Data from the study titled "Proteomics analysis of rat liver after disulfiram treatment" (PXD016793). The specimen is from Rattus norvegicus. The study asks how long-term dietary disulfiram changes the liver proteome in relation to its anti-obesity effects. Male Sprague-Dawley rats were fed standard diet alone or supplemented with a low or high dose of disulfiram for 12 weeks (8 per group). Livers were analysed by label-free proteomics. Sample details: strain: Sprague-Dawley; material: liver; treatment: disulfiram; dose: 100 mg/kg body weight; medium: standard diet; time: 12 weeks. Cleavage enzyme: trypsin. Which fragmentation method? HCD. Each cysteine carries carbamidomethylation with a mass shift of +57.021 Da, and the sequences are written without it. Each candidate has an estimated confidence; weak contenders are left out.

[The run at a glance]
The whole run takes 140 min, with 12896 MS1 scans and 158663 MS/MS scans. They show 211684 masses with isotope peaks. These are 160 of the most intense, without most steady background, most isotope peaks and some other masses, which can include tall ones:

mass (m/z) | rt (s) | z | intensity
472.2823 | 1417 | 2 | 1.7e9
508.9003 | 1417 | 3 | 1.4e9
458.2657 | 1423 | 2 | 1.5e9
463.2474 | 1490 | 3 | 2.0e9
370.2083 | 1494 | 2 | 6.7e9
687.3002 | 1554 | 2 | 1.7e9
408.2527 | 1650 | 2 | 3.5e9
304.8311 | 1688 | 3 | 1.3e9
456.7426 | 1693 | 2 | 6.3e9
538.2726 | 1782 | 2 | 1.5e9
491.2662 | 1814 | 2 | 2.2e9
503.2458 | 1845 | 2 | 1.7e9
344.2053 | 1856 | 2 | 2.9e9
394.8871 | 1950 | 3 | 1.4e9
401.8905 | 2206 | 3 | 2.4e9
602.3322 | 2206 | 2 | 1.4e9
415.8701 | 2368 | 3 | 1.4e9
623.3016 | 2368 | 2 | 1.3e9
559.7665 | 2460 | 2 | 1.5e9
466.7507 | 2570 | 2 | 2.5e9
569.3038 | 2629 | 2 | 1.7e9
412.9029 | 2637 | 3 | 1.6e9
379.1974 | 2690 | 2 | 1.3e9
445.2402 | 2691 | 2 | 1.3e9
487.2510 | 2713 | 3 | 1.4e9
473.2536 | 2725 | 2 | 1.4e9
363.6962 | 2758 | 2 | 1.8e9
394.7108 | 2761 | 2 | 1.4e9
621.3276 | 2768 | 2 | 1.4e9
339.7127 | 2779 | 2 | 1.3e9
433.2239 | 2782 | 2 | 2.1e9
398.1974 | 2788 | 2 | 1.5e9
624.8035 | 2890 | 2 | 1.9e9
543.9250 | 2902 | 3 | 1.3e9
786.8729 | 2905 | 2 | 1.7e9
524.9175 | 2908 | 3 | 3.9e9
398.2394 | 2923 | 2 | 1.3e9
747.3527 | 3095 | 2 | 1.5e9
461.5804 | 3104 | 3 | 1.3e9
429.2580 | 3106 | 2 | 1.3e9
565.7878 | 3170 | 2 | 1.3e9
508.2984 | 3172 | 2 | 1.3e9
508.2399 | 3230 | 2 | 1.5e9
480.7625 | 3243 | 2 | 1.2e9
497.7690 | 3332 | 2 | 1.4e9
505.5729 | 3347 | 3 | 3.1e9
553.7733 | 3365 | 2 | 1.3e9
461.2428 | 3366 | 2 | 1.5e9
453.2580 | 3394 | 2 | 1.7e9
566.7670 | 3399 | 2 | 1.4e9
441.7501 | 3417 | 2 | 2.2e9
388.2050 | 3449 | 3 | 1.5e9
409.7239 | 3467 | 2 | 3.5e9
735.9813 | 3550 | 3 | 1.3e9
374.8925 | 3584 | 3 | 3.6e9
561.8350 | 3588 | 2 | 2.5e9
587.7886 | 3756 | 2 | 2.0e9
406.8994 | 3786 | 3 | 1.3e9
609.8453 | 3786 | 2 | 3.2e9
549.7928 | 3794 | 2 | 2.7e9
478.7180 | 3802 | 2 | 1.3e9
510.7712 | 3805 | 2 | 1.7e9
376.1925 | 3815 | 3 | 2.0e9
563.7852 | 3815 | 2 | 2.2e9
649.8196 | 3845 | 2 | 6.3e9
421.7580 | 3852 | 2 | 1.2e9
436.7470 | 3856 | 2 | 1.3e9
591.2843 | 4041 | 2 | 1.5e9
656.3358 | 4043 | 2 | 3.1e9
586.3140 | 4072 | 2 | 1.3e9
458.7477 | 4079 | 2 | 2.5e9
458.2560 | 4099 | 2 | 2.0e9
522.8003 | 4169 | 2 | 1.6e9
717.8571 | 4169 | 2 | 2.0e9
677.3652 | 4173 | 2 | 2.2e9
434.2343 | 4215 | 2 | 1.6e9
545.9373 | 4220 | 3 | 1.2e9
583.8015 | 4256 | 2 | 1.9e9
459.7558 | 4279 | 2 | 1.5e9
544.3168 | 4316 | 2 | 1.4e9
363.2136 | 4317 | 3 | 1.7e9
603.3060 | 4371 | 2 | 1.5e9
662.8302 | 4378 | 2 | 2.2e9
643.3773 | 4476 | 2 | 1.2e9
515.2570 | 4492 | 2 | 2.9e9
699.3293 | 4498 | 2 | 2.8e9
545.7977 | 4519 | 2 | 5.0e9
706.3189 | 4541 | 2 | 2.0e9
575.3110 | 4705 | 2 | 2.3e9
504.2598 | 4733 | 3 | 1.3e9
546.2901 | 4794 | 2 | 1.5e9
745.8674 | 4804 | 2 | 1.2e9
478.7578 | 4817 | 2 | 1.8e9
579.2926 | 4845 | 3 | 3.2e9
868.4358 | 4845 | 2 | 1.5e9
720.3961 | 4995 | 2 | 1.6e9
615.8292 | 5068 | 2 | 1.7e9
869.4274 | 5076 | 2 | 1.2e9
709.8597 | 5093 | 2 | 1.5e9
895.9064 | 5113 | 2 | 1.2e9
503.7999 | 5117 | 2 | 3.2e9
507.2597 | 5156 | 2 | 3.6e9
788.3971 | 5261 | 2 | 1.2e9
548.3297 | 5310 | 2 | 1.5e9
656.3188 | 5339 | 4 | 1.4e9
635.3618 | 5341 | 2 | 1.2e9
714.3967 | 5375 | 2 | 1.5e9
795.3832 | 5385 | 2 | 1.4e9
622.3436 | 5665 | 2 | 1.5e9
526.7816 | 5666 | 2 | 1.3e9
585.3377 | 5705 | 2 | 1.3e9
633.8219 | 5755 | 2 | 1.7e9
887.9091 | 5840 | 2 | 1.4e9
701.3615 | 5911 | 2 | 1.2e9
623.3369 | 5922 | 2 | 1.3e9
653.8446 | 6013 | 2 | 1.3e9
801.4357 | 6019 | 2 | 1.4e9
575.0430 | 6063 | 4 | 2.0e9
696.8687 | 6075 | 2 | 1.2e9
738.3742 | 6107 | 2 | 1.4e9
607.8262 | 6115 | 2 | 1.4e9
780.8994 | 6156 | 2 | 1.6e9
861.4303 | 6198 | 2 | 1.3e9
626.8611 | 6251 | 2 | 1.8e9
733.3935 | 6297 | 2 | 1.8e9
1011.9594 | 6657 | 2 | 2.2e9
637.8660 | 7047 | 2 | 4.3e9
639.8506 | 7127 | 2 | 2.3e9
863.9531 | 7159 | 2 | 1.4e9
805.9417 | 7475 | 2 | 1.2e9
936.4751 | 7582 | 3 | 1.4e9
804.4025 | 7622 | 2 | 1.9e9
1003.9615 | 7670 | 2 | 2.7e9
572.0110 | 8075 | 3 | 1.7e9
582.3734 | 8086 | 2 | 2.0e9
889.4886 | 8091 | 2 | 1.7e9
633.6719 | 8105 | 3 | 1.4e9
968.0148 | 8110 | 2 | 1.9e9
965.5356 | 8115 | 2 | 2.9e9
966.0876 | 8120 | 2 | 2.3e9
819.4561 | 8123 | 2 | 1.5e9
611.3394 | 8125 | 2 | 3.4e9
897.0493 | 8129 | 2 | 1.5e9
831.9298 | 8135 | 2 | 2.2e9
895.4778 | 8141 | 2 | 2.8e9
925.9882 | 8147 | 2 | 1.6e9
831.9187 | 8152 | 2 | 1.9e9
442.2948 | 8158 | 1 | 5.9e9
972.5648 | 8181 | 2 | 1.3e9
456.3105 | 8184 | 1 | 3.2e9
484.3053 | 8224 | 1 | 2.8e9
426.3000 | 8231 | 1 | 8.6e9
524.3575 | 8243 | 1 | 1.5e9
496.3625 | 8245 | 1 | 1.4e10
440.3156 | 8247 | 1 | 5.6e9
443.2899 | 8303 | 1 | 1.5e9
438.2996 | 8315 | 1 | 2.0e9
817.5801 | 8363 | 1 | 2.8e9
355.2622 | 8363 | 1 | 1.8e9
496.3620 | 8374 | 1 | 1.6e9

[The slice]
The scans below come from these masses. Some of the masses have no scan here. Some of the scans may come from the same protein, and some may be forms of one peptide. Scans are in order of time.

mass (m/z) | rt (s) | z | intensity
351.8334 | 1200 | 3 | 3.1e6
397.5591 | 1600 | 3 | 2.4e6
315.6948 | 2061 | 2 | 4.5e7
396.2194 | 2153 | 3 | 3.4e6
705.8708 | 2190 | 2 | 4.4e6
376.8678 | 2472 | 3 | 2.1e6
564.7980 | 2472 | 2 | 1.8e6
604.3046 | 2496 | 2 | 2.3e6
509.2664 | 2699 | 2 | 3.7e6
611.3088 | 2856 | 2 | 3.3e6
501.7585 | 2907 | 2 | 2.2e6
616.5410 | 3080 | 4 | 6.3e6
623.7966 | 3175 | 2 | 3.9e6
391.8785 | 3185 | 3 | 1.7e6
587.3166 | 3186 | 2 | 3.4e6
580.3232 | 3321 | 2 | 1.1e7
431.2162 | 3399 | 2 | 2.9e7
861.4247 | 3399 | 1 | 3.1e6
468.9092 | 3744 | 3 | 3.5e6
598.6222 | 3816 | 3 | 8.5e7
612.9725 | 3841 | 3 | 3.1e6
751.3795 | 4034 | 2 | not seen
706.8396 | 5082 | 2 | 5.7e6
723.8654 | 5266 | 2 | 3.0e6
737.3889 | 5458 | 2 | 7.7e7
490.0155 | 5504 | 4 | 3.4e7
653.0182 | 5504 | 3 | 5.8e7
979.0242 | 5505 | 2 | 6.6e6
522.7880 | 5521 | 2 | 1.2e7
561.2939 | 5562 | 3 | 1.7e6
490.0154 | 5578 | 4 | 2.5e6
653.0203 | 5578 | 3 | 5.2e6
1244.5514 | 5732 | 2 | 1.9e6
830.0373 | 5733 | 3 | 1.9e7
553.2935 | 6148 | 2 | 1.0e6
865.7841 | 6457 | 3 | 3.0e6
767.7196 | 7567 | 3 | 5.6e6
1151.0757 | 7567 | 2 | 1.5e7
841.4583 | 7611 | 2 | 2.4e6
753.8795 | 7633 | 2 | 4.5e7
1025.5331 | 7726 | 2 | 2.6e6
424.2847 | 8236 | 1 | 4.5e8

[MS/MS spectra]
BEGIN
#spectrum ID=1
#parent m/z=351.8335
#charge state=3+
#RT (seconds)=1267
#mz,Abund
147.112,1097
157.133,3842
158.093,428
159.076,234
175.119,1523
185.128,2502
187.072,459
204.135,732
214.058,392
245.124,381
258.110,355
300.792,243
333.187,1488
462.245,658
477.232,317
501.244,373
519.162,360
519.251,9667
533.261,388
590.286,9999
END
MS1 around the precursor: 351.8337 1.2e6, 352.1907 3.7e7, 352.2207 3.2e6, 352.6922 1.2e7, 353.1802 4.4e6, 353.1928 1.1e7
Best hit: unknown

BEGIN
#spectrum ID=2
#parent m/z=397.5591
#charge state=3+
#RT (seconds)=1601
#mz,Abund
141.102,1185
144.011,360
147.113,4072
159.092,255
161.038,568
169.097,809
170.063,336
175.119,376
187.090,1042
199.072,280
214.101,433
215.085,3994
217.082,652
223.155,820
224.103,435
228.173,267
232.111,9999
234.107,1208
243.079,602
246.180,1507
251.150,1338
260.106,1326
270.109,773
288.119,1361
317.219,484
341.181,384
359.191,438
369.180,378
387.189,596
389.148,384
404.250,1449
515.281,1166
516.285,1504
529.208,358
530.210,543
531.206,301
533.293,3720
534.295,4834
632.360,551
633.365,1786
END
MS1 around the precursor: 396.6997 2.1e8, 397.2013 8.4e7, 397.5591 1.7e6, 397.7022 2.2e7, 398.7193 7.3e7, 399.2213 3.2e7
Best hit: unassigned
Some peaks fit a peptide that may have been co-isolated: CVESAVK, charge 2, m/z 396.70; its peaks: 147.113 -> y1, 246.180 -> y2, 260.106 -> b2, 317.219 -> y3, 389.148 -> b3, 404.250 -> y4, 533.293 -> y5, 632.360 -> y6

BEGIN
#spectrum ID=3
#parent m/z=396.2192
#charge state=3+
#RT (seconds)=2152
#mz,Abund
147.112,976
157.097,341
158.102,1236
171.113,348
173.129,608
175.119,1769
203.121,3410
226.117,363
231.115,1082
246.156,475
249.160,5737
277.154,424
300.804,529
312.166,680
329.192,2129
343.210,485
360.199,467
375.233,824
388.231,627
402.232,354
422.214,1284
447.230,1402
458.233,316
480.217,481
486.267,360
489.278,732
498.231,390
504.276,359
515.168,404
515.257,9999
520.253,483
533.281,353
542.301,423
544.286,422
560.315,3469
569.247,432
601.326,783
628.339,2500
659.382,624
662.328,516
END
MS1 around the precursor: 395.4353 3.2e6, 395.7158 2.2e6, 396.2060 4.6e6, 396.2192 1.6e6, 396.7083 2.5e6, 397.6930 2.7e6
Best hit: unidentified

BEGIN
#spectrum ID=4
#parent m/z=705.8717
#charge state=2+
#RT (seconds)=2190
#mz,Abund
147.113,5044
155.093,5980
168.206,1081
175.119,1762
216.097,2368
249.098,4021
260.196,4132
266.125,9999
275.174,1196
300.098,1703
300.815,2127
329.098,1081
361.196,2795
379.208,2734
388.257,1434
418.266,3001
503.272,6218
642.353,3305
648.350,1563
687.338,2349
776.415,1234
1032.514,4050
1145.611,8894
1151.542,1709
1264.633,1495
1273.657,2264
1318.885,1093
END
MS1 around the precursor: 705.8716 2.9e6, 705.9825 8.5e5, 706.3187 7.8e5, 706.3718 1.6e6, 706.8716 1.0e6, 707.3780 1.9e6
Best hit: HQLQQQTESALK (prob. 0.99)
Matched peaks: 147.113 -> y1, 249.098 -> b2-NH3, 260.196 -> y2, 266.125 -> b2, 361.196 -> b3-H2O, 379.208 -> b3, 418.266 -> y4, 648.350 -> y6, 776.415 -> y7, 1032.514 -> y9, 1145.611 -> y10, 1151.542 -> b10, 1264.633 -> b11, 1273.657 -> y11

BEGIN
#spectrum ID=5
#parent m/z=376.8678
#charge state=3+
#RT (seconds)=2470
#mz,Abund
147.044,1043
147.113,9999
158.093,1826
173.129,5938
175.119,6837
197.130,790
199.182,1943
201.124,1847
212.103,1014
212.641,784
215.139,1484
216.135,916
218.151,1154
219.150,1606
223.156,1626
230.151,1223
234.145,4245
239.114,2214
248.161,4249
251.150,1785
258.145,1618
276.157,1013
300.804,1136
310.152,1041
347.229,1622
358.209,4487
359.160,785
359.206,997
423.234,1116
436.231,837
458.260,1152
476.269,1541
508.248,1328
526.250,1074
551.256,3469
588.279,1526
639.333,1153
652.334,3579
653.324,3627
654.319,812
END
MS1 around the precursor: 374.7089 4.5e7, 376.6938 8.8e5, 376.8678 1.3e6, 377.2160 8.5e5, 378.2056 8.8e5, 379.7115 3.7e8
Best hit: ATHLTEELSK (prob. 0.99)
Matched peaks: 147.113 -> y1, 216.135 -> y2-H2O, 234.145 -> y2, 310.152 -> b3, 347.229 -> y3, 423.234 -> b4, 458.260 -> y4-H2O, 476.269 -> y4, 653.324 -> b6

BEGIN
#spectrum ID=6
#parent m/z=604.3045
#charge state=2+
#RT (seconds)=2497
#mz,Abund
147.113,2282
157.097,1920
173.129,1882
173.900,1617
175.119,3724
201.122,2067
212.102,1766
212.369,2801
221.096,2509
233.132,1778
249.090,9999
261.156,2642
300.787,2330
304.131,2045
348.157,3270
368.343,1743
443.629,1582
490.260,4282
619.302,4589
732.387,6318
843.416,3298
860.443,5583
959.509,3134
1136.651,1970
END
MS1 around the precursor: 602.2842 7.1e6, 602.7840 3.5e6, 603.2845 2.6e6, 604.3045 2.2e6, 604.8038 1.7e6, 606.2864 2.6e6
Best hit: M[Oxidation]TVQLETQNK (prob. 0.99)
Matched peaks: 147.113 -> y1, 173.129 -> internal-TV-CO, 201.122 -> internal-TV, 221.096 -> a2, 249.090 -> b2, 261.156 -> y2, 348.157 -> b3, 490.260 -> y4, 619.302 -> y5, 732.387 -> y6, 843.416 -> y7-NH3, 860.443 -> y7, 959.509 -> y8

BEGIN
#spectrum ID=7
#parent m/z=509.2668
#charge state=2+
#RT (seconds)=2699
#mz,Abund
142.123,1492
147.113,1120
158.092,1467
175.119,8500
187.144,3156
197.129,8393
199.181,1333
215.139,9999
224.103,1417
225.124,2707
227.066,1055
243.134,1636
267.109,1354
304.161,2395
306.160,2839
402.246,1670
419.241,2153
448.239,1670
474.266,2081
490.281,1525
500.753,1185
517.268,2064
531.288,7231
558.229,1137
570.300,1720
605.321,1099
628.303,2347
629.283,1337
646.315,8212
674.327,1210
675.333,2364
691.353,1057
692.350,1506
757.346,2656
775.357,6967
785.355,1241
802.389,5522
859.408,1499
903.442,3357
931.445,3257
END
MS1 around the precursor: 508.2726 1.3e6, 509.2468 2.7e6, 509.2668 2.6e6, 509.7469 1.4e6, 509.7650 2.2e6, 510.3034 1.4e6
Best hit: not identified

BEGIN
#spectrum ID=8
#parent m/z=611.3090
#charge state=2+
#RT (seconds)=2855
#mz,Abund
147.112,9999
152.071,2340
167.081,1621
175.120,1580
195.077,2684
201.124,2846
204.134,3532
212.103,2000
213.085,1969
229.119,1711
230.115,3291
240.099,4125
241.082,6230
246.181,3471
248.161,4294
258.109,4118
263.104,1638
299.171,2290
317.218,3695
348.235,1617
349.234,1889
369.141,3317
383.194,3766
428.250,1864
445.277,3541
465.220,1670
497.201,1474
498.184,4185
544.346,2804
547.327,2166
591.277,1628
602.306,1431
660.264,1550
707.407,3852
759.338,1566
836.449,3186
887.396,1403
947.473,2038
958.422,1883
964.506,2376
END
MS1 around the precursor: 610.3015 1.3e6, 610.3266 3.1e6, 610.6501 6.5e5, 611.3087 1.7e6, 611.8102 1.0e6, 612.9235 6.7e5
Best hit: QEQEYVQAVK (prob. 0.99)
Matched peaks: 147.112 -> y1, 230.115 -> a2, 240.099 -> b2-H2O, 241.082 -> b2-NH3, 246.181 -> y2, 258.109 -> b2, 299.171 -> internal-VQA, 317.218 -> y3, 369.141 -> b3-NH3, 428.250 -> y4-NH3, 445.277 -> y4, 497.201 -> b4-H2O, 498.184 -> b4-NH3, 544.346 -> y5, 602.306 -> p-H2O(2+), 660.264 -> b5-H2O, 707.407 -> y6, 759.338 -> b6-H2O, 836.449 -> y7, 887.396 -> b7-H2O, 947.473 -> y8-NH3, 958.422 -> b8-H2O, 964.506 -> y8

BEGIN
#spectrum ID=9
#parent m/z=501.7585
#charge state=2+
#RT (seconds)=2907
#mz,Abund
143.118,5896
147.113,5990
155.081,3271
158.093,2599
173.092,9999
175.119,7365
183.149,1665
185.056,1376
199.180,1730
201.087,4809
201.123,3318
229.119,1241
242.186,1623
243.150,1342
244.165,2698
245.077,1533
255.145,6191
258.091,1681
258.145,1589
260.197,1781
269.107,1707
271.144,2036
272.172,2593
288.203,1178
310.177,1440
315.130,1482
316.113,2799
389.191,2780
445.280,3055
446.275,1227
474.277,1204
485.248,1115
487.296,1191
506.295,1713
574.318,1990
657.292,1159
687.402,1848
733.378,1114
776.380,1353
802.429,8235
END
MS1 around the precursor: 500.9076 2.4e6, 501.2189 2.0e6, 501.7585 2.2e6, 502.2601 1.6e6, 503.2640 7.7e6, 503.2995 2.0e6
Best hit: AEDLEGQIK (prob. 0.99)
Matched peaks: 147.113 -> y1, 173.092 -> a2, 201.087 -> b2, 242.186 -> y2-H2O, 260.197 -> y2, 315.130 -> internal-EGQ, 316.113 -> b3, 445.280 -> y4, 574.318 -> y5, 687.402 -> y6, 802.429 -> y7

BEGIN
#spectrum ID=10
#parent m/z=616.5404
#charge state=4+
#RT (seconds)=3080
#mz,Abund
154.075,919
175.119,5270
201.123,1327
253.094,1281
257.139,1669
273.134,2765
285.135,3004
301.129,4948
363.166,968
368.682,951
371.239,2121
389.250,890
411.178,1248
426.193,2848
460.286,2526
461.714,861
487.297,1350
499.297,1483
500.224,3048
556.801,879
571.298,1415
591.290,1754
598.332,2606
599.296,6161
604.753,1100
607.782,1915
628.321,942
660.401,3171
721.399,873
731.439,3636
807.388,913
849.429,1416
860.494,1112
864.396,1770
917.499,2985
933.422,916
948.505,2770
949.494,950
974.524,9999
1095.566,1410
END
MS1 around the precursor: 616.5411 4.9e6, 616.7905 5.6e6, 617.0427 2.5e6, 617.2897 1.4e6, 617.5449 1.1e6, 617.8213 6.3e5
Best hit: HYQAVHDAGNDSGHGGEASLALTR (prob. 0.99)
Matched peaks: 175.119 -> y1, 201.123 -> internal-SL, 253.094 -> internal-HD, 273.134 -> a2, 301.129 -> b2, 363.166 -> internal-YQA, 368.682 -> b6(2+), 371.239 -> y3-H2O, 389.250 -> y3, 411.178 -> b3-H2O, 426.193 -> b7(2+), 460.286 -> y4, 461.714 -> b8(2+), 500.224 -> b4, 571.298 -> a5, 599.296 -> b5, 604.753 -> b11(2+), 628.321 -> y13(2+), 660.401 -> y6, 731.439 -> y7, 864.396 -> y18(2+), 917.499 -> y9, 974.524 -> y10

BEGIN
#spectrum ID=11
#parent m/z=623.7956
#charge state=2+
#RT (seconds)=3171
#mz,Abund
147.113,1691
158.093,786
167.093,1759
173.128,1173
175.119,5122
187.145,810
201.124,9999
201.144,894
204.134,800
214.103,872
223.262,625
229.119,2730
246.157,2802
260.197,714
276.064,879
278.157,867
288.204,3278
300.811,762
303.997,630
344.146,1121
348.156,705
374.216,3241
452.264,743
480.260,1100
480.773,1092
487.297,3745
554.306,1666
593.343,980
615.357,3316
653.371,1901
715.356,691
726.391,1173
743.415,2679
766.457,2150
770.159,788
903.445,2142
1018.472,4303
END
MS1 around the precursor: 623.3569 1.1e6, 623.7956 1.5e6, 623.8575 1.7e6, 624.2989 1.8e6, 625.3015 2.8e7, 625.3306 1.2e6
Best hit: DLDCQQLQAR (prob. 0.99)
Matched peaks: 158.093 -> y1-NH3, 175.119 -> y1, 201.124 -> a2, 229.119 -> b2, 246.157 -> y2, 276.064 -> internal-DC, 344.146 -> b3, 374.216 -> y3, 487.297 -> y4, 615.357 -> y5, 726.391 -> y6-NH3, 743.415 -> y6, 903.445 -> y7, 1018.472 -> y8

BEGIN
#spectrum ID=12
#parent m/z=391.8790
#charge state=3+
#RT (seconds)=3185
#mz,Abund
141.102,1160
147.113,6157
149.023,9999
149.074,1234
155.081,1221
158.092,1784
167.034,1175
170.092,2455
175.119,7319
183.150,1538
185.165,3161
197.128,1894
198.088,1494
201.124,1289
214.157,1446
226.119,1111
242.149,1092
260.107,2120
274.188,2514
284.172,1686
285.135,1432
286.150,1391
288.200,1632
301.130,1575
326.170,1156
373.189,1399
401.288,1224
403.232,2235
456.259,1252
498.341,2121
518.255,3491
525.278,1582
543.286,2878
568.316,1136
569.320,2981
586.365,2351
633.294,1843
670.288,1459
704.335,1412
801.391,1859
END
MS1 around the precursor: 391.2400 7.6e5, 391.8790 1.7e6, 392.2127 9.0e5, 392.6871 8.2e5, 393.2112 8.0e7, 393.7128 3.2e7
Best hit: RELGSLDEVR (prob. 0.99)
Matched peaks: 158.092 -> y1-NH3, 175.119 -> y1, 274.188 -> y2, 286.150 -> b2, 403.232 -> y3, 456.259 -> b4, 518.255 -> y4, 525.278 -> b5-H2O, 543.286 -> b5

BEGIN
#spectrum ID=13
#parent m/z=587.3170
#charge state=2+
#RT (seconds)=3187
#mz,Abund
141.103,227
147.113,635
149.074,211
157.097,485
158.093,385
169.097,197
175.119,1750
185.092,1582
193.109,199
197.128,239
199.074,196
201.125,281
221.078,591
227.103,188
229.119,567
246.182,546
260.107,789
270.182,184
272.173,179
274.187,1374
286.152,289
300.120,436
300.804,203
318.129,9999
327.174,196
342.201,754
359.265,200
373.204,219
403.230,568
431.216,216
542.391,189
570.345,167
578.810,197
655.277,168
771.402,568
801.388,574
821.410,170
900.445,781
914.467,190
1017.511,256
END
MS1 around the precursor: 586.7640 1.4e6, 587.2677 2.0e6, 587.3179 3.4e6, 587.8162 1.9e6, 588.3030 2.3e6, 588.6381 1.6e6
Same neutral mass as scan 12, in a different charge state and at about the same time. The peaks in common include scan 12's b2, y1, y2 and y3.
Best hit: RELGSLDEVR (prob. 0.99)
Matched peaks: 158.093 -> y1-NH3, 175.119 -> y1, 274.187 -> y2, 286.152 -> b2, 403.230 -> y3, 771.402 -> b7, 900.445 -> b8, 1017.511 -> y9

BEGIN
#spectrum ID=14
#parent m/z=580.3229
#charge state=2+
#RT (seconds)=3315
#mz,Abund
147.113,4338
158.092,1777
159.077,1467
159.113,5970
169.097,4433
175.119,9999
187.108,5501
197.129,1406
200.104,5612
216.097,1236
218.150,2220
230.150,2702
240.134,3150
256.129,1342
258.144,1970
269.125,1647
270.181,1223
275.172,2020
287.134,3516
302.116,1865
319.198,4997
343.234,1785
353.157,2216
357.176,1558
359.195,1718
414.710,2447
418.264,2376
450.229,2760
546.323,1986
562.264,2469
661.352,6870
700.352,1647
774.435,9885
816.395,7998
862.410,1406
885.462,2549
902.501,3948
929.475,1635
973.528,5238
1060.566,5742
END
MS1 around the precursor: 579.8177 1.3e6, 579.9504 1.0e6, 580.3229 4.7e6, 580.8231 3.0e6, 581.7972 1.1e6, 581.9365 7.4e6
Best hit: VSAQLDQVTAK (prob. 0.99)
Matched peaks: 147.113 -> y1, 159.077 -> internal-SA, 159.113 -> a2, 169.097 -> b2-H2O, 187.108 -> b2, 200.104 -> internal-AQ, 218.150 -> y2, 230.150 -> a3, 240.134 -> b3-H2O, 258.144 -> b3, 269.125 -> internal-SAQ-H2O, 287.134 -> internal-SAQ, 319.198 -> y3, 357.176 -> internal-QLD, 418.264 -> y4, 546.323 -> y5, 661.352 -> y6, 774.435 -> y7, 885.462 -> y8-NH3, 902.501 -> y8, 973.528 -> y9, 1060.566 -> y10

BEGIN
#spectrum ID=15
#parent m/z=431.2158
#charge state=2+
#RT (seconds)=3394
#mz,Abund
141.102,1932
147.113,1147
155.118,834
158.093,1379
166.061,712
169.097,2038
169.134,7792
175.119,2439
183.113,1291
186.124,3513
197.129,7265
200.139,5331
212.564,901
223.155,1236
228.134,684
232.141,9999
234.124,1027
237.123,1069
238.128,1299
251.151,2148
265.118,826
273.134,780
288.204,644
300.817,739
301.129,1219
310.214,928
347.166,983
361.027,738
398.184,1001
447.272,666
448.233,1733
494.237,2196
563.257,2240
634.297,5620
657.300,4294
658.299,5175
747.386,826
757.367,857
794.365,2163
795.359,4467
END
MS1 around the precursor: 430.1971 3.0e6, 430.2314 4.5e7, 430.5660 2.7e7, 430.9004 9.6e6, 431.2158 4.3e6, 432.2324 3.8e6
Best hit: NLADCLR (prob. 0.99)
Matched peaks: 158.093 -> y1-NH3, 175.119 -> y1, 200.139 -> a2, 228.134 -> b2, 288.204 -> y2, 448.233 -> y3, 563.257 -> y4, 634.297 -> y5, 747.386 -> y6

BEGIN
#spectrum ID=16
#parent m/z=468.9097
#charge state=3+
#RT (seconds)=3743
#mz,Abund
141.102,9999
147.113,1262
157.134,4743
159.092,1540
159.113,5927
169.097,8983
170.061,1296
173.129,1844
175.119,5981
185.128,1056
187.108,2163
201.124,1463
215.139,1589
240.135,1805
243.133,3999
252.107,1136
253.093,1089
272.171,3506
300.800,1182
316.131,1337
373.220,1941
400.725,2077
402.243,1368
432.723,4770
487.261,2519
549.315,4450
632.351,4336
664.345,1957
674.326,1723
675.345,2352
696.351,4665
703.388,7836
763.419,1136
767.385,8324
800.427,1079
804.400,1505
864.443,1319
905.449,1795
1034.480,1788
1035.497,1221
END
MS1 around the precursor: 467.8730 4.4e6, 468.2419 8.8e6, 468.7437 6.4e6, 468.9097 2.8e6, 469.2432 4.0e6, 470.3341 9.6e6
Best hit: ALSVETESHIYR (prob. 0.99)
Matched peaks: 157.134 -> a2, 175.119 -> y1, 185.128 -> b2, 804.400 -> y6, 905.449 -> y7
Apparently also in the isolation window: APAM[Oxidation]FNIR, charge 2, m/z 468.24; its peaks: 169.097 -> b2, 240.135 -> b3, 402.243 -> y3, 549.315 -> y4, 696.351 -> y5, 767.385 -> y6, 864.443 -> y7

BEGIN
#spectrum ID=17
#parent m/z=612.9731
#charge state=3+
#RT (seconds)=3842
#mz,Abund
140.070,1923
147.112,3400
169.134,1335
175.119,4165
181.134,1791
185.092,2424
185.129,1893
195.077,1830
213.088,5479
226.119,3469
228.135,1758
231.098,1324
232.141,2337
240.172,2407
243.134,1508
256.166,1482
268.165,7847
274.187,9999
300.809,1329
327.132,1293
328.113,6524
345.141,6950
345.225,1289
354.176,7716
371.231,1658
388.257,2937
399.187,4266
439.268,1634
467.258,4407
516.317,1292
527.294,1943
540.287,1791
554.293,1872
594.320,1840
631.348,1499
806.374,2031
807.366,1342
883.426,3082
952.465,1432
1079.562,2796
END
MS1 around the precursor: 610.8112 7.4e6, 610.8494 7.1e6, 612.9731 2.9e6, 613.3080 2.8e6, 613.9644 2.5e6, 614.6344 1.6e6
Best hit: ETLEDGLPVHDGKGDVR (prob. 0.90)
Matched peaks: 175.119 -> y1, 213.088 -> b2-H2O, 231.098 -> b2, 268.165 -> internal-GLP, 274.187 -> y2, 540.287 -> y10(2+), 631.348 -> y6, 883.426 -> y8, 1079.562 -> y10

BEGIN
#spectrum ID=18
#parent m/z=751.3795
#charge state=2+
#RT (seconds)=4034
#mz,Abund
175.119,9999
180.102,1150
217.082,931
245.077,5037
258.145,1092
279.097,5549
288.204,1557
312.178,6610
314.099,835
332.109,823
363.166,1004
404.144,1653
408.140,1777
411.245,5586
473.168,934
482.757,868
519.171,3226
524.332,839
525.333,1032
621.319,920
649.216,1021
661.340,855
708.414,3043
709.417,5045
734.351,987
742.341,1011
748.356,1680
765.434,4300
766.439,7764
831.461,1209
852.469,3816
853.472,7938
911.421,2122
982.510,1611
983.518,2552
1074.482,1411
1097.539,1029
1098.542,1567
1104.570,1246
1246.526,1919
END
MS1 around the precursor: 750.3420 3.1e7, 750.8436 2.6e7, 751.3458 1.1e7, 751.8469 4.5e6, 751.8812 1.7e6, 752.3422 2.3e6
Best hit: IM[Oxidation]HCLGLASDIQK (prob. 0.90)
Matched peaks: 258.145 -> y2-NH3, 621.319 -> y11(2+), 661.340 -> y6, 831.461 -> y8, 1104.570 -> y10

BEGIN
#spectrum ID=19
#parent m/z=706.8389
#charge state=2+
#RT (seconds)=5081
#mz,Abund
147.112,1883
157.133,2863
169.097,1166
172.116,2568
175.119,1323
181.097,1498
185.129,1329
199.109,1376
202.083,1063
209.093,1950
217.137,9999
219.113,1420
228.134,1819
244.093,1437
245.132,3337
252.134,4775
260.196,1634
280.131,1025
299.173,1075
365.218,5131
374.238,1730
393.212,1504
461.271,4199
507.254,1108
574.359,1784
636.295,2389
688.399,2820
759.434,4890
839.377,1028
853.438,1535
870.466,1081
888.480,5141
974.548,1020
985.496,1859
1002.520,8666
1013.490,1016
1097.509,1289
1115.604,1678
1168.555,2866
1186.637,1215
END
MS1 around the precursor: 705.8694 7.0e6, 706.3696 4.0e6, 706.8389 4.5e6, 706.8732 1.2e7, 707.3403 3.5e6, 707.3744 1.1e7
Best hit: ALMDEVEYDVTK (prob. 0.45); M[Oxidation]LADEFGTASNIK (prob. 0.05)
Another sequence also explains some of the peaks.
Matched peaks under the best match: 147.112 -> y1, 157.133 -> a2, 185.129 -> b2, 853.438 -> y7, 1097.509 -> y9

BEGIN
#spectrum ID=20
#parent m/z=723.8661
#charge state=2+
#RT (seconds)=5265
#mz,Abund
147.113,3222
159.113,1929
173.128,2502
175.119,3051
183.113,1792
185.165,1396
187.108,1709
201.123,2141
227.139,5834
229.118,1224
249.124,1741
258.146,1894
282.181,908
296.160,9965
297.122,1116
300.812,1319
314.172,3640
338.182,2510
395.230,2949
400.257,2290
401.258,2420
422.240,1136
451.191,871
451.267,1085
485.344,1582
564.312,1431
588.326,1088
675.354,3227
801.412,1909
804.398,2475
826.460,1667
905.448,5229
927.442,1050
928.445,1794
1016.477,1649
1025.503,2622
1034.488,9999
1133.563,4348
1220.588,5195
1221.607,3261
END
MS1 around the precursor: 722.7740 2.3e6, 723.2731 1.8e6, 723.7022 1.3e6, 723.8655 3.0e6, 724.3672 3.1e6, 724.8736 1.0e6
Relative to scan 16, this peptide measures about 42.01 Da heavier. Recurring here: that scan's y1, y6 and y7. Shifted by that mass: that scan's b2 to 227.139.
Best hit: [Acetyl]-ALSVETESHIYR (prob. 0.99)
Matched peaks: 159.113 -> internal-SV-CO, 173.128 -> internal-LS-CO, 175.119 -> y1, 183.113 -> internal-LS-H2O, 187.108 -> internal-SV, 201.123 -> internal-LS, 227.139 -> b2, 229.118 -> internal-VE, 296.160 -> b3-H2O, 314.172 -> b3, 338.182 -> y2, 395.230 -> b4-H2O, 451.267 -> y3, 588.326 -> y4, 675.354 -> y5, 804.398 -> y6, 905.448 -> y7, 1016.477 -> y8-H2O, 1034.488 -> y8, 1133.563 -> y9, 1220.588 -> y10

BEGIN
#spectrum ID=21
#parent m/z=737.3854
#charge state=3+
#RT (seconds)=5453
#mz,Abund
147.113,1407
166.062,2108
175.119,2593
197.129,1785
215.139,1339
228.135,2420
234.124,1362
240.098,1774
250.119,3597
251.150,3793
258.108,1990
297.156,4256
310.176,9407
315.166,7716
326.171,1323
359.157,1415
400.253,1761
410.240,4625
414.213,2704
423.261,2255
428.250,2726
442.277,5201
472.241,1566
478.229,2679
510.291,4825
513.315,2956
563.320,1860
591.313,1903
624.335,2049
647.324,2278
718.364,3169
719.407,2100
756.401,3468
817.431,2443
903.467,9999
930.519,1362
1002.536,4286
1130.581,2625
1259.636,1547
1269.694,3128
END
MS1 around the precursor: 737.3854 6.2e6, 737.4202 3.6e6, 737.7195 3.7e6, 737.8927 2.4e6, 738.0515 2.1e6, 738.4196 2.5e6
Best hit: IHYVGQNEPELLVAHAYTR (prob. 0.90)
Matched peaks: 175.119 -> y1, 251.150 -> b2, 414.213 -> b3, 647.324 -> y5, 718.364 -> y6, 817.431 -> y7, 930.519 -> y8, 1269.694 -> y11
Apparently also in the isolation window: LTEQVFNEAPGIR, charge 2, m/z 737.39; its peaks: 215.139 -> b2, 442.277 -> y4, 472.241 -> b4, 513.315 -> y5, 756.401 -> y7, 903.467 -> y8, 1002.536 -> y9, 1259.636 -> y11

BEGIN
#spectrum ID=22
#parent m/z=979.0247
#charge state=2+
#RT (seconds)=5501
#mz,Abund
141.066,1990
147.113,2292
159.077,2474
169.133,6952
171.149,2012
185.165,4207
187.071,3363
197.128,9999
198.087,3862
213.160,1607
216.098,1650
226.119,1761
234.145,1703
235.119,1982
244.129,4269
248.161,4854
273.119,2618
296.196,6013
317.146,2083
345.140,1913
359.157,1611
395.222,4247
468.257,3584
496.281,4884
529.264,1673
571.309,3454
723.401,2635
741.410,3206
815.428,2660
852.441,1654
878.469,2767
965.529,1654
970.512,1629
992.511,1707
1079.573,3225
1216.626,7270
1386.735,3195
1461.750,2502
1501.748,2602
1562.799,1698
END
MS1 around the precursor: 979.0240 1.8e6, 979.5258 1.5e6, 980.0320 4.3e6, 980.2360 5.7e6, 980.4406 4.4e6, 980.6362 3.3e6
Best hit: VIDKDGIHNLENITFTK (prob. 0.99)
Matched peaks: 147.113 -> y1, 185.165 -> a2, 213.160 -> b2, 244.129 -> internal-DK, 248.161 -> y2, 359.157 -> internal-DKD, 395.222 -> y3, 496.281 -> y4, 571.309 -> b5, 723.401 -> y6, 741.410 -> b7, 815.428 -> y14(2+), 852.441 -> y7, 878.469 -> b8, 965.529 -> y8, 970.512 -> p-NH3(2+), 992.511 -> b9, 1079.573 -> y9, 1216.626 -> y10, 1386.735 -> y12, 1461.750 -> b13, 1501.748 -> y13, 1562.799 -> b14

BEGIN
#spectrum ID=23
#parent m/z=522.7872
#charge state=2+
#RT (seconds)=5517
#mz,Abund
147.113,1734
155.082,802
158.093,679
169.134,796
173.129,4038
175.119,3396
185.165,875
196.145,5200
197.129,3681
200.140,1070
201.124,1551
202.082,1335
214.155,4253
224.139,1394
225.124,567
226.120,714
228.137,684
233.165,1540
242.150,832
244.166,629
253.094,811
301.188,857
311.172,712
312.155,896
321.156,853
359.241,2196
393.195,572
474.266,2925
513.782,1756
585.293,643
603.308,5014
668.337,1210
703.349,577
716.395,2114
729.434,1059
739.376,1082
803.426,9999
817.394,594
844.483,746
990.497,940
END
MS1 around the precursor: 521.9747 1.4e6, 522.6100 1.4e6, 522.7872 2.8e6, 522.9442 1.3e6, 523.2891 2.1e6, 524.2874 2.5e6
Best hit: QISLEDALR (prob. 0.99)
Matched peaks: 158.093 -> y1-NH3, 173.129 -> internal-IS-CO, 175.119 -> y1, 201.124 -> internal-IS, 214.155 -> a2, 224.139 -> b2-H2O, 225.124 -> b2-NH3, 242.150 -> b2, 301.188 -> a3, 311.172 -> b3-H2O, 312.155 -> b3-NH3, 359.241 -> y3, 474.266 -> y4, 513.782 -> p-H2O(2+), 603.308 -> y5, 716.395 -> y6, 803.426 -> y7

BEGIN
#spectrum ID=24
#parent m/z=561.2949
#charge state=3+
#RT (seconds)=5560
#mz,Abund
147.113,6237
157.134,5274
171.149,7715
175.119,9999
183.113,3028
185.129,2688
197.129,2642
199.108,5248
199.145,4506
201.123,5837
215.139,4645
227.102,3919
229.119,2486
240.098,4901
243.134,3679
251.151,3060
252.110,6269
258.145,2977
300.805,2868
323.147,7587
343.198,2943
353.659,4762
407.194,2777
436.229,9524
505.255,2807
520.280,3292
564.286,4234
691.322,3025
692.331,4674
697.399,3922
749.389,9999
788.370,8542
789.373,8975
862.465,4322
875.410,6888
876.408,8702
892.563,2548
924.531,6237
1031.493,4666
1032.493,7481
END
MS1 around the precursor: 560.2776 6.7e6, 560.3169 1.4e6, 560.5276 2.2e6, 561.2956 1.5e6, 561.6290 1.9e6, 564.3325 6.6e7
Best hit: NHALQQQLTQLMEK (prob. 0.99)
Matched peaks: 147.113 -> y1, 252.110 -> b2, 258.145 -> y2-H2O, 323.147 -> b3, 343.198 -> internal-QLT, 407.194 -> y3, 436.229 -> b4, 520.280 -> y4, 564.286 -> b5, 749.389 -> y6, 862.465 -> y7

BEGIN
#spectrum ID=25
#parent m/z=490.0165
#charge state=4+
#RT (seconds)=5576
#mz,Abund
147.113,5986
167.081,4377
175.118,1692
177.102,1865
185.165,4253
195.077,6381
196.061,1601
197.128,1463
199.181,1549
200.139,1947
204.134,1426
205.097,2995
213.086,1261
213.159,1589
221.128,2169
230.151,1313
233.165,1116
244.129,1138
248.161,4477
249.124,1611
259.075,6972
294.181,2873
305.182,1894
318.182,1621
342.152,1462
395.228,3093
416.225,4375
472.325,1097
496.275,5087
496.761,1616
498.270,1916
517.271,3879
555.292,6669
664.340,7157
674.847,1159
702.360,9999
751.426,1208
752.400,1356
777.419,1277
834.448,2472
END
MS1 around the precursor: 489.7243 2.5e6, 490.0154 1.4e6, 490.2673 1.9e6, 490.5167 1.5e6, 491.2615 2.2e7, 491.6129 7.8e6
Same neutral mass as scan 22, at another charge. Recurring here: scan 22's b2, y1, y2, y3 and y4.
Best hit: VIDKDGIHNLENITFTK (prob. 0.90)
Matched peaks: 147.113 -> y1, 185.165 -> a2, 213.159 -> b2, 230.151 -> y2-H2O, 248.161 -> y2, 305.182 -> y5(2+), 395.228 -> y3, 496.275 -> y4, 496.761 -> b9(2+), 674.847 -> b12(2+)

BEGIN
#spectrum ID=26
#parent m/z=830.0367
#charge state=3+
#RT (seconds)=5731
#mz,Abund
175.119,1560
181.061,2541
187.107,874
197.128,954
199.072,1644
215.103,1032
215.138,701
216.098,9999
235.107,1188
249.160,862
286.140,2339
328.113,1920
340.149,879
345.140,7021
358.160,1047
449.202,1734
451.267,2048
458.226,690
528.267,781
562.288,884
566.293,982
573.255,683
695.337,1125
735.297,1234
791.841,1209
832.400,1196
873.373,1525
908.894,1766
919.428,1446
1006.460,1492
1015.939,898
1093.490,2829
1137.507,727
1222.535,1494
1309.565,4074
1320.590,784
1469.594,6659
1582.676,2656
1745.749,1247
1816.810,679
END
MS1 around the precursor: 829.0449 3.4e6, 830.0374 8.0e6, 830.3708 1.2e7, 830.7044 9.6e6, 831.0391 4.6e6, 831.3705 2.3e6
Best hit: SQEIDVAYICSESSSHEDYIR (prob. 0.99)
Matched peaks: 175.119 -> y1, 187.107 -> internal-DV-CO, 199.072 -> b2-NH3, 215.103 -> internal-DV, 216.098 -> b2, 235.107 -> internal-AY, 286.140 -> internal-DVA, 328.113 -> b3-NH3, 340.149 -> internal-EID-H2O, 345.140 -> b3, 358.160 -> internal-EID, 449.202 -> internal-DVAY, 451.267 -> y3, 458.226 -> b4, 566.293 -> y4, 573.255 -> b5, 695.337 -> y5, 735.297 -> y12(2+), 791.841 -> y13(2+), 832.400 -> y6, 873.373 -> y14(2+), 908.894 -> y15(2+), 919.428 -> y7, 1006.460 -> y8, 1015.939 -> y17(2+), 1093.490 -> y9, 1222.535 -> y10, 1309.565 -> y11, 1469.594 -> y12, 1582.676 -> y13, 1745.749 -> y14

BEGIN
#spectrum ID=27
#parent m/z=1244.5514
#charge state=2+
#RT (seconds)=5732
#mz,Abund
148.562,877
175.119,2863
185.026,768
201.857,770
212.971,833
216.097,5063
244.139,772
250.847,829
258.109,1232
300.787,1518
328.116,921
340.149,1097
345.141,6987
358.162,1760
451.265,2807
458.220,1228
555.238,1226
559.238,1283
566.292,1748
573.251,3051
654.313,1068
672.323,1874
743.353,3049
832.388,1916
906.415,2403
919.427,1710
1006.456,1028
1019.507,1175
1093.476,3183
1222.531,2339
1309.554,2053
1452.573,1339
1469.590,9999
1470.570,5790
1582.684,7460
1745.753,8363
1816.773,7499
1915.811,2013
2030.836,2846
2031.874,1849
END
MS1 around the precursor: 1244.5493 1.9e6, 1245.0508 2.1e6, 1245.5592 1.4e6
The same neutral mass as scan 26, in a different charge state and at about the same time. The peaks in common include that scan's y7, y8, y9, y10, y11, y12, y13 and y14.
Best hit: SQEIDVAYICSESSSHEDYIR (prob. 0.99)
Matched peaks: 175.119 -> y1, 216.097 -> b2, 258.109 -> internal-QE, 328.116 -> b3-NH3, 340.149 -> internal-EID-H2O, 345.141 -> b3, 358.162 -> internal-EID, 451.265 -> y3, 458.220 -> b4, 555.238 -> b5-H2O, 566.292 -> y4, 573.251 -> b5, 654.313 -> b6-H2O, 672.323 -> b6, 743.353 -> b7, 832.388 -> y6, 906.415 -> b8, 919.427 -> y7, 1006.456 -> y8, 1019.507 -> b9, 1093.476 -> y9, 1222.531 -> y10, 1309.554 -> y11, 1452.573 -> y12-NH3, 1469.590 -> y12, 1582.684 -> y13, 1745.753 -> y14, 1816.773 -> y15, 1915.811 -> y16, 2030.836 -> y17

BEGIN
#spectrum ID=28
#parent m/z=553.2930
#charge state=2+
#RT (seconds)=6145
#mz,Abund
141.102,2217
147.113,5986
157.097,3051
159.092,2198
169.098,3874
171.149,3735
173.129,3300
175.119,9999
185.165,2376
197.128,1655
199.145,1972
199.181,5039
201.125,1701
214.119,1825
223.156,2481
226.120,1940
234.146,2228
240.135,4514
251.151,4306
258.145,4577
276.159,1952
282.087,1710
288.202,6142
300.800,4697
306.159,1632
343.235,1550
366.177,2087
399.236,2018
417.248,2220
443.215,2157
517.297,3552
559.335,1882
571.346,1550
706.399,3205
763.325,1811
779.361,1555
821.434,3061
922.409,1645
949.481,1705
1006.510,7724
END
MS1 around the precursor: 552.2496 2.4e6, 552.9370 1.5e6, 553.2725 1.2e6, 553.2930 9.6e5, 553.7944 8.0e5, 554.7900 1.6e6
Best hit: VGGADFVVWR (prob. 0.99)
Matched peaks: 157.097 -> b2, 159.092 -> imm W, 175.119 -> y1, 214.119 -> b3, 559.335 -> y4, 706.399 -> y5, 821.434 -> y6, 949.481 -> y8, 1006.510 -> y9

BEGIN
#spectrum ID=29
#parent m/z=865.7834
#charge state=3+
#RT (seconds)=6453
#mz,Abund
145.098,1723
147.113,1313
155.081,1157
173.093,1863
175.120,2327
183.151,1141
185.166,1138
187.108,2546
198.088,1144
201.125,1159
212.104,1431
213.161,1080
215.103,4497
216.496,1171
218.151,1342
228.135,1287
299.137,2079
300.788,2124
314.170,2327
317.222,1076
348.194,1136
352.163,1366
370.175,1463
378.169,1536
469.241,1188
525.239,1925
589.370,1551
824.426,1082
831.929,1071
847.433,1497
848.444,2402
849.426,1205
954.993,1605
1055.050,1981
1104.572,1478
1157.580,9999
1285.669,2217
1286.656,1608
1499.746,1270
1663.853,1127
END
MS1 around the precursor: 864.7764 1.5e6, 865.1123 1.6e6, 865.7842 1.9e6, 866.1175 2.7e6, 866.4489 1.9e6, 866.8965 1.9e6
Best hit: ATGSAVSIFVYDVKPGAEEQTQVAK (prob. 0.99)
Matched peaks: 145.098 -> a2, 147.113 -> y1, 155.081 -> b2-H2O, 173.093 -> b2, 187.108 -> internal-VS, 201.125 -> y2-NH3, 212.104 -> b3-H2O, 215.103 -> internal-DV, 218.151 -> y2, 228.135 -> internal-QV, 299.137 -> b4-H2O, 317.222 -> y3, 348.194 -> internal-SIF, 370.175 -> b5-H2O, 378.169 -> internal-VYD, 469.241 -> b6-H2O, 525.239 -> internal-FVYD, 831.929 -> y15(2+), 954.993 -> y17(2+), 1055.050 -> y19(2+), 1104.572 -> y20(2+), 1157.580 -> y11, 1285.669 -> y12, 1499.746 -> y14, 1663.853 -> b17

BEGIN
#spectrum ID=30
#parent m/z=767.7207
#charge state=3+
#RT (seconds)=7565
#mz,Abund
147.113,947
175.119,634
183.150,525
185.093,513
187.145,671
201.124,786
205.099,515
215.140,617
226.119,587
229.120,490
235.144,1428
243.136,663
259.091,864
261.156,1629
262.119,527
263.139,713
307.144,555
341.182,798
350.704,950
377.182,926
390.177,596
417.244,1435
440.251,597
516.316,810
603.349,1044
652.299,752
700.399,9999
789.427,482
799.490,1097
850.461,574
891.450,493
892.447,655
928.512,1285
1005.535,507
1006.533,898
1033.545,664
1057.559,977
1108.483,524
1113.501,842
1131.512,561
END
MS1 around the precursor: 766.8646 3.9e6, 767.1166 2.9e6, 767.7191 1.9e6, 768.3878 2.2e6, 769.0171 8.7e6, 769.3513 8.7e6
Best hit: YVNFQFTSGSLEEVPSVGVNK (prob. 0.99)
Matched peaks: 147.113 -> y1, 185.093 -> internal-PS, 201.124 -> internal-SL, 215.140 -> internal-LE-CO, 229.120 -> internal-EV, 235.144 -> a2, 243.136 -> internal-LE, 259.091 -> internal-EE, 261.156 -> y2, 262.119 -> internal-NF, 263.139 -> b2, 341.182 -> internal-PSVG, 350.704 -> y7(2+), 377.182 -> b3, 390.177 -> internal-NFQ, 417.244 -> y4, 440.251 -> internal-PSVGV, 516.316 -> y5, 603.349 -> y6, 700.399 -> y7, 928.512 -> y9, 1057.559 -> y10, 1113.501 -> b10-H2O, 1131.512 -> b10

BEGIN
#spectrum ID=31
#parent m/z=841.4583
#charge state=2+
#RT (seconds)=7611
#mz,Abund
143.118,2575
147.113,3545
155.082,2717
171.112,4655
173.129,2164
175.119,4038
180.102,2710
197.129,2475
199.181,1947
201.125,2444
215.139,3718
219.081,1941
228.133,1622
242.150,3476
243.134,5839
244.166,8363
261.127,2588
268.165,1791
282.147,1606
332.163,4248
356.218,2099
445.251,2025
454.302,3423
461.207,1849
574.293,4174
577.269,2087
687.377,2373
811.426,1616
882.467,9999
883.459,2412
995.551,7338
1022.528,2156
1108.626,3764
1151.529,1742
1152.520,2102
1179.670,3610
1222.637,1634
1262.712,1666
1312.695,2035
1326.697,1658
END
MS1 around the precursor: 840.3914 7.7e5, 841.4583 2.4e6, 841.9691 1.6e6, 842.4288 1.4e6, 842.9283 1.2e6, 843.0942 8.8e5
Best hit: IEIM[Oxidation]ALIANENPLPK (prob. 0.90)
Matched peaks: 147.113 -> y1, 215.139 -> a2, 219.081 -> internal-M[Oxidation]A, 243.134 -> b2, 244.166 -> y2, 261.127 -> internal-IM[Oxidation], 332.163 -> internal-IM[Oxidation]A, 356.218 -> b3, 445.251 -> internal-IM[Oxidation]AL, 454.302 -> y4, 461.207 -> internal-EIM[Oxidation]A, 574.293 -> b5, 687.377 -> b6, 811.426 -> y7, 882.467 -> y8, 995.551 -> y9, 1108.626 -> y10, 1179.670 -> y11, 1262.712 -> y12-CH4SO, 1326.697 -> y12

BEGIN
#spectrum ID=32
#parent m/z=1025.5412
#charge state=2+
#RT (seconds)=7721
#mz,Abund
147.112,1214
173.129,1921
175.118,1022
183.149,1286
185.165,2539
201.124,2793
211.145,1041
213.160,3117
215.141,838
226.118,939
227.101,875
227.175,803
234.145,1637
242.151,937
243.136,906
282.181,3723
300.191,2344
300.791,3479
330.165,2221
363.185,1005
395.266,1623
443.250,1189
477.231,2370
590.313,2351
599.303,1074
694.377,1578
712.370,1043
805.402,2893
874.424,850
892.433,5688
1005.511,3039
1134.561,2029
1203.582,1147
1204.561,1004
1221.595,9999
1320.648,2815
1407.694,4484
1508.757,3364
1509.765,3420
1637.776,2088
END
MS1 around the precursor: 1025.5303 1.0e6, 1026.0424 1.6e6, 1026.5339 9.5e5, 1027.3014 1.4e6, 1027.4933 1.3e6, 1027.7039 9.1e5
Best hit: VLSLETSVSELSSQLNESK (prob. 0.90)
Matched peaks: 147.112 -> y1, 173.129 -> internal-LS-CO, 185.165 -> a2, 201.124 -> internal-LS, 213.160 -> b2, 234.145 -> y2, 242.151 -> internal-QL, 243.136 -> internal-LE, 282.181 -> b3-H2O, 300.191 -> b3, 330.165 -> internal-SLE, 363.185 -> y3, 395.266 -> b4-H2O, 443.250 -> internal-LSLE, 477.231 -> y4, 590.313 -> y5, 805.402 -> y7, 874.424 -> y8-H2O, 892.433 -> y8, 1005.511 -> y9, 1134.561 -> y10, 1203.582 -> y11-H2O, 1204.561 -> y11-NH3, 1221.595 -> y11, 1320.648 -> y12, 1407.694 -> y13, 1508.757 -> y14, 1509.765 -> y14 iso1, 1637.776 -> y15

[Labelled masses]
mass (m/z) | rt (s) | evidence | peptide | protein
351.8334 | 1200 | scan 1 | unknown | -
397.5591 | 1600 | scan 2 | unknown | -
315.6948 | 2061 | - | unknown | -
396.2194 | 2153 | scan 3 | unknown | -
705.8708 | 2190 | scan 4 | HQLQQQTESALK | Eea1
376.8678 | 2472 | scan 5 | ATHLTEELSK | Eea1
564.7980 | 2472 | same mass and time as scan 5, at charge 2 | ATHLTEELSK | Eea1
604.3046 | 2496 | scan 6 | M[Oxidation]TVQLETQNK | Blvra
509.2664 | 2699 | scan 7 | unknown | -
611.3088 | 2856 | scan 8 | QEQEYVQAVK | Anxa1
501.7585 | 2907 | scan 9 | AEDLEGQIK | Eea1
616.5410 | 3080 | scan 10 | HYQAVHDAGNDSGHGGEASLALTR | Eea1
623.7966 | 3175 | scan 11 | DLDCQQLQAR | Eea1
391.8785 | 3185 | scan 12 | RELGSLDEVR | Blvra
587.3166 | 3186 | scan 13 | RELGSLDEVR | Blvra
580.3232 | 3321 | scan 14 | VSAQLDQVTAK | Eea1
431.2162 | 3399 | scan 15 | NLADCLR | Psmb2
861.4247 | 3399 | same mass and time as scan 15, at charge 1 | NLADCLR | Psmb2
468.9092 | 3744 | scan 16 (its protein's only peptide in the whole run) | ALSVETESHIYR | Cyb561d2 (rests on one peptide)
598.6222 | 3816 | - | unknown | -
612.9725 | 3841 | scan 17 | ETLEDGLPVHDGKGDVR | Hmox2
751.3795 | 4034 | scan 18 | IM[Oxidation]HCLGLASDIQK | Blvra
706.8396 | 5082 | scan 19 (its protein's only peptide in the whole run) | ALMDEVEYDVTK (only a guess) | Cnpy1, if the peptide is right (rests on one peptide)
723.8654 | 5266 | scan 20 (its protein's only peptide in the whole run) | [Acetyl]-ALSVETESHIYR | Cyb561d2 (rests on one peptide)
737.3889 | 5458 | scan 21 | IHYVGQNEPELLVAHAYTR | Hmox2
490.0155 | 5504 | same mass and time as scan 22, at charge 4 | VIDKDGIHNLENITFTK | Psmb2
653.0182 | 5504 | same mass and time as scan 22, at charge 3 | VIDKDGIHNLENITFTK | Psmb2
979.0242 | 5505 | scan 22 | VIDKDGIHNLENITFTK | Psmb2
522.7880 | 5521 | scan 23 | QISLEDALR | Blvra
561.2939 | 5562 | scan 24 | NHALQQQLTQLMEK | Eea1
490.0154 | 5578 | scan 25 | VIDKDGIHNLENITFTK | Psmb2
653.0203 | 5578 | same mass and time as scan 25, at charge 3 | VIDKDGIHNLENITFTK | Psmb2
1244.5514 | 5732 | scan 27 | SQEIDVAYICSESSSHEDYIR | Blvra
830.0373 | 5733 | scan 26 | SQEIDVAYICSESSSHEDYIR | Blvra
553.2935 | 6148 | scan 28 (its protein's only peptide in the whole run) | VGGADFVVWR | Lemd3 (rests on one peptide)
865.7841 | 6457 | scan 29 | ATGSAVSIFVYDVKPGAEEQTQVAK | Scyl1
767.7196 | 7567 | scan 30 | YVNFQFTSGSLEEVPSVGVNK | Blvra
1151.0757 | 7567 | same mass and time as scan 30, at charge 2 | YVNFQFTSGSLEEVPSVGVNK | Blvra
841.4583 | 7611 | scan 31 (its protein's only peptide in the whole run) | IEIM[Oxidation]ALIANENPLPK | Mug1 (rests on one peptide)
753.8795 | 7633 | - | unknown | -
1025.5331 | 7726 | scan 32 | VLSLETSVSELSSQLNESK | Eea1
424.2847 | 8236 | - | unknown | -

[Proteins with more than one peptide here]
- Scans 4, 5, 9, 10, 11, 14, 24 and 32: 8 peptides of Early endosome antigen 1 (Eea1, A0A8I6AIN6). These scans cover residues 206-229, 340-349, 490-499, 717-730, 763-781, 833-843, 872-880 and 1046-1057 of its 1558 residues.
- Scans 6, 12, 13, 18, 23, 26, 27 and 30: 6 peptides of Biliverdin reductase A (Blvra, P46844). These scans cover residues 45-84, 200-209, 227-247 and 277-289 of its 295 residues.
- Scans 15, 22 and 25: 2 peptides of Proteasome subunit beta type-2 (Psmb2, P40307). These scans cover residues 87-93 and 182-198 of its 201 residues.
- Scans 17 and 21: 2 peptides of Heme oxygenase 2 (Hmox2, P23711). These scans cover residues 137-155 and 246-262 of its 315 residues.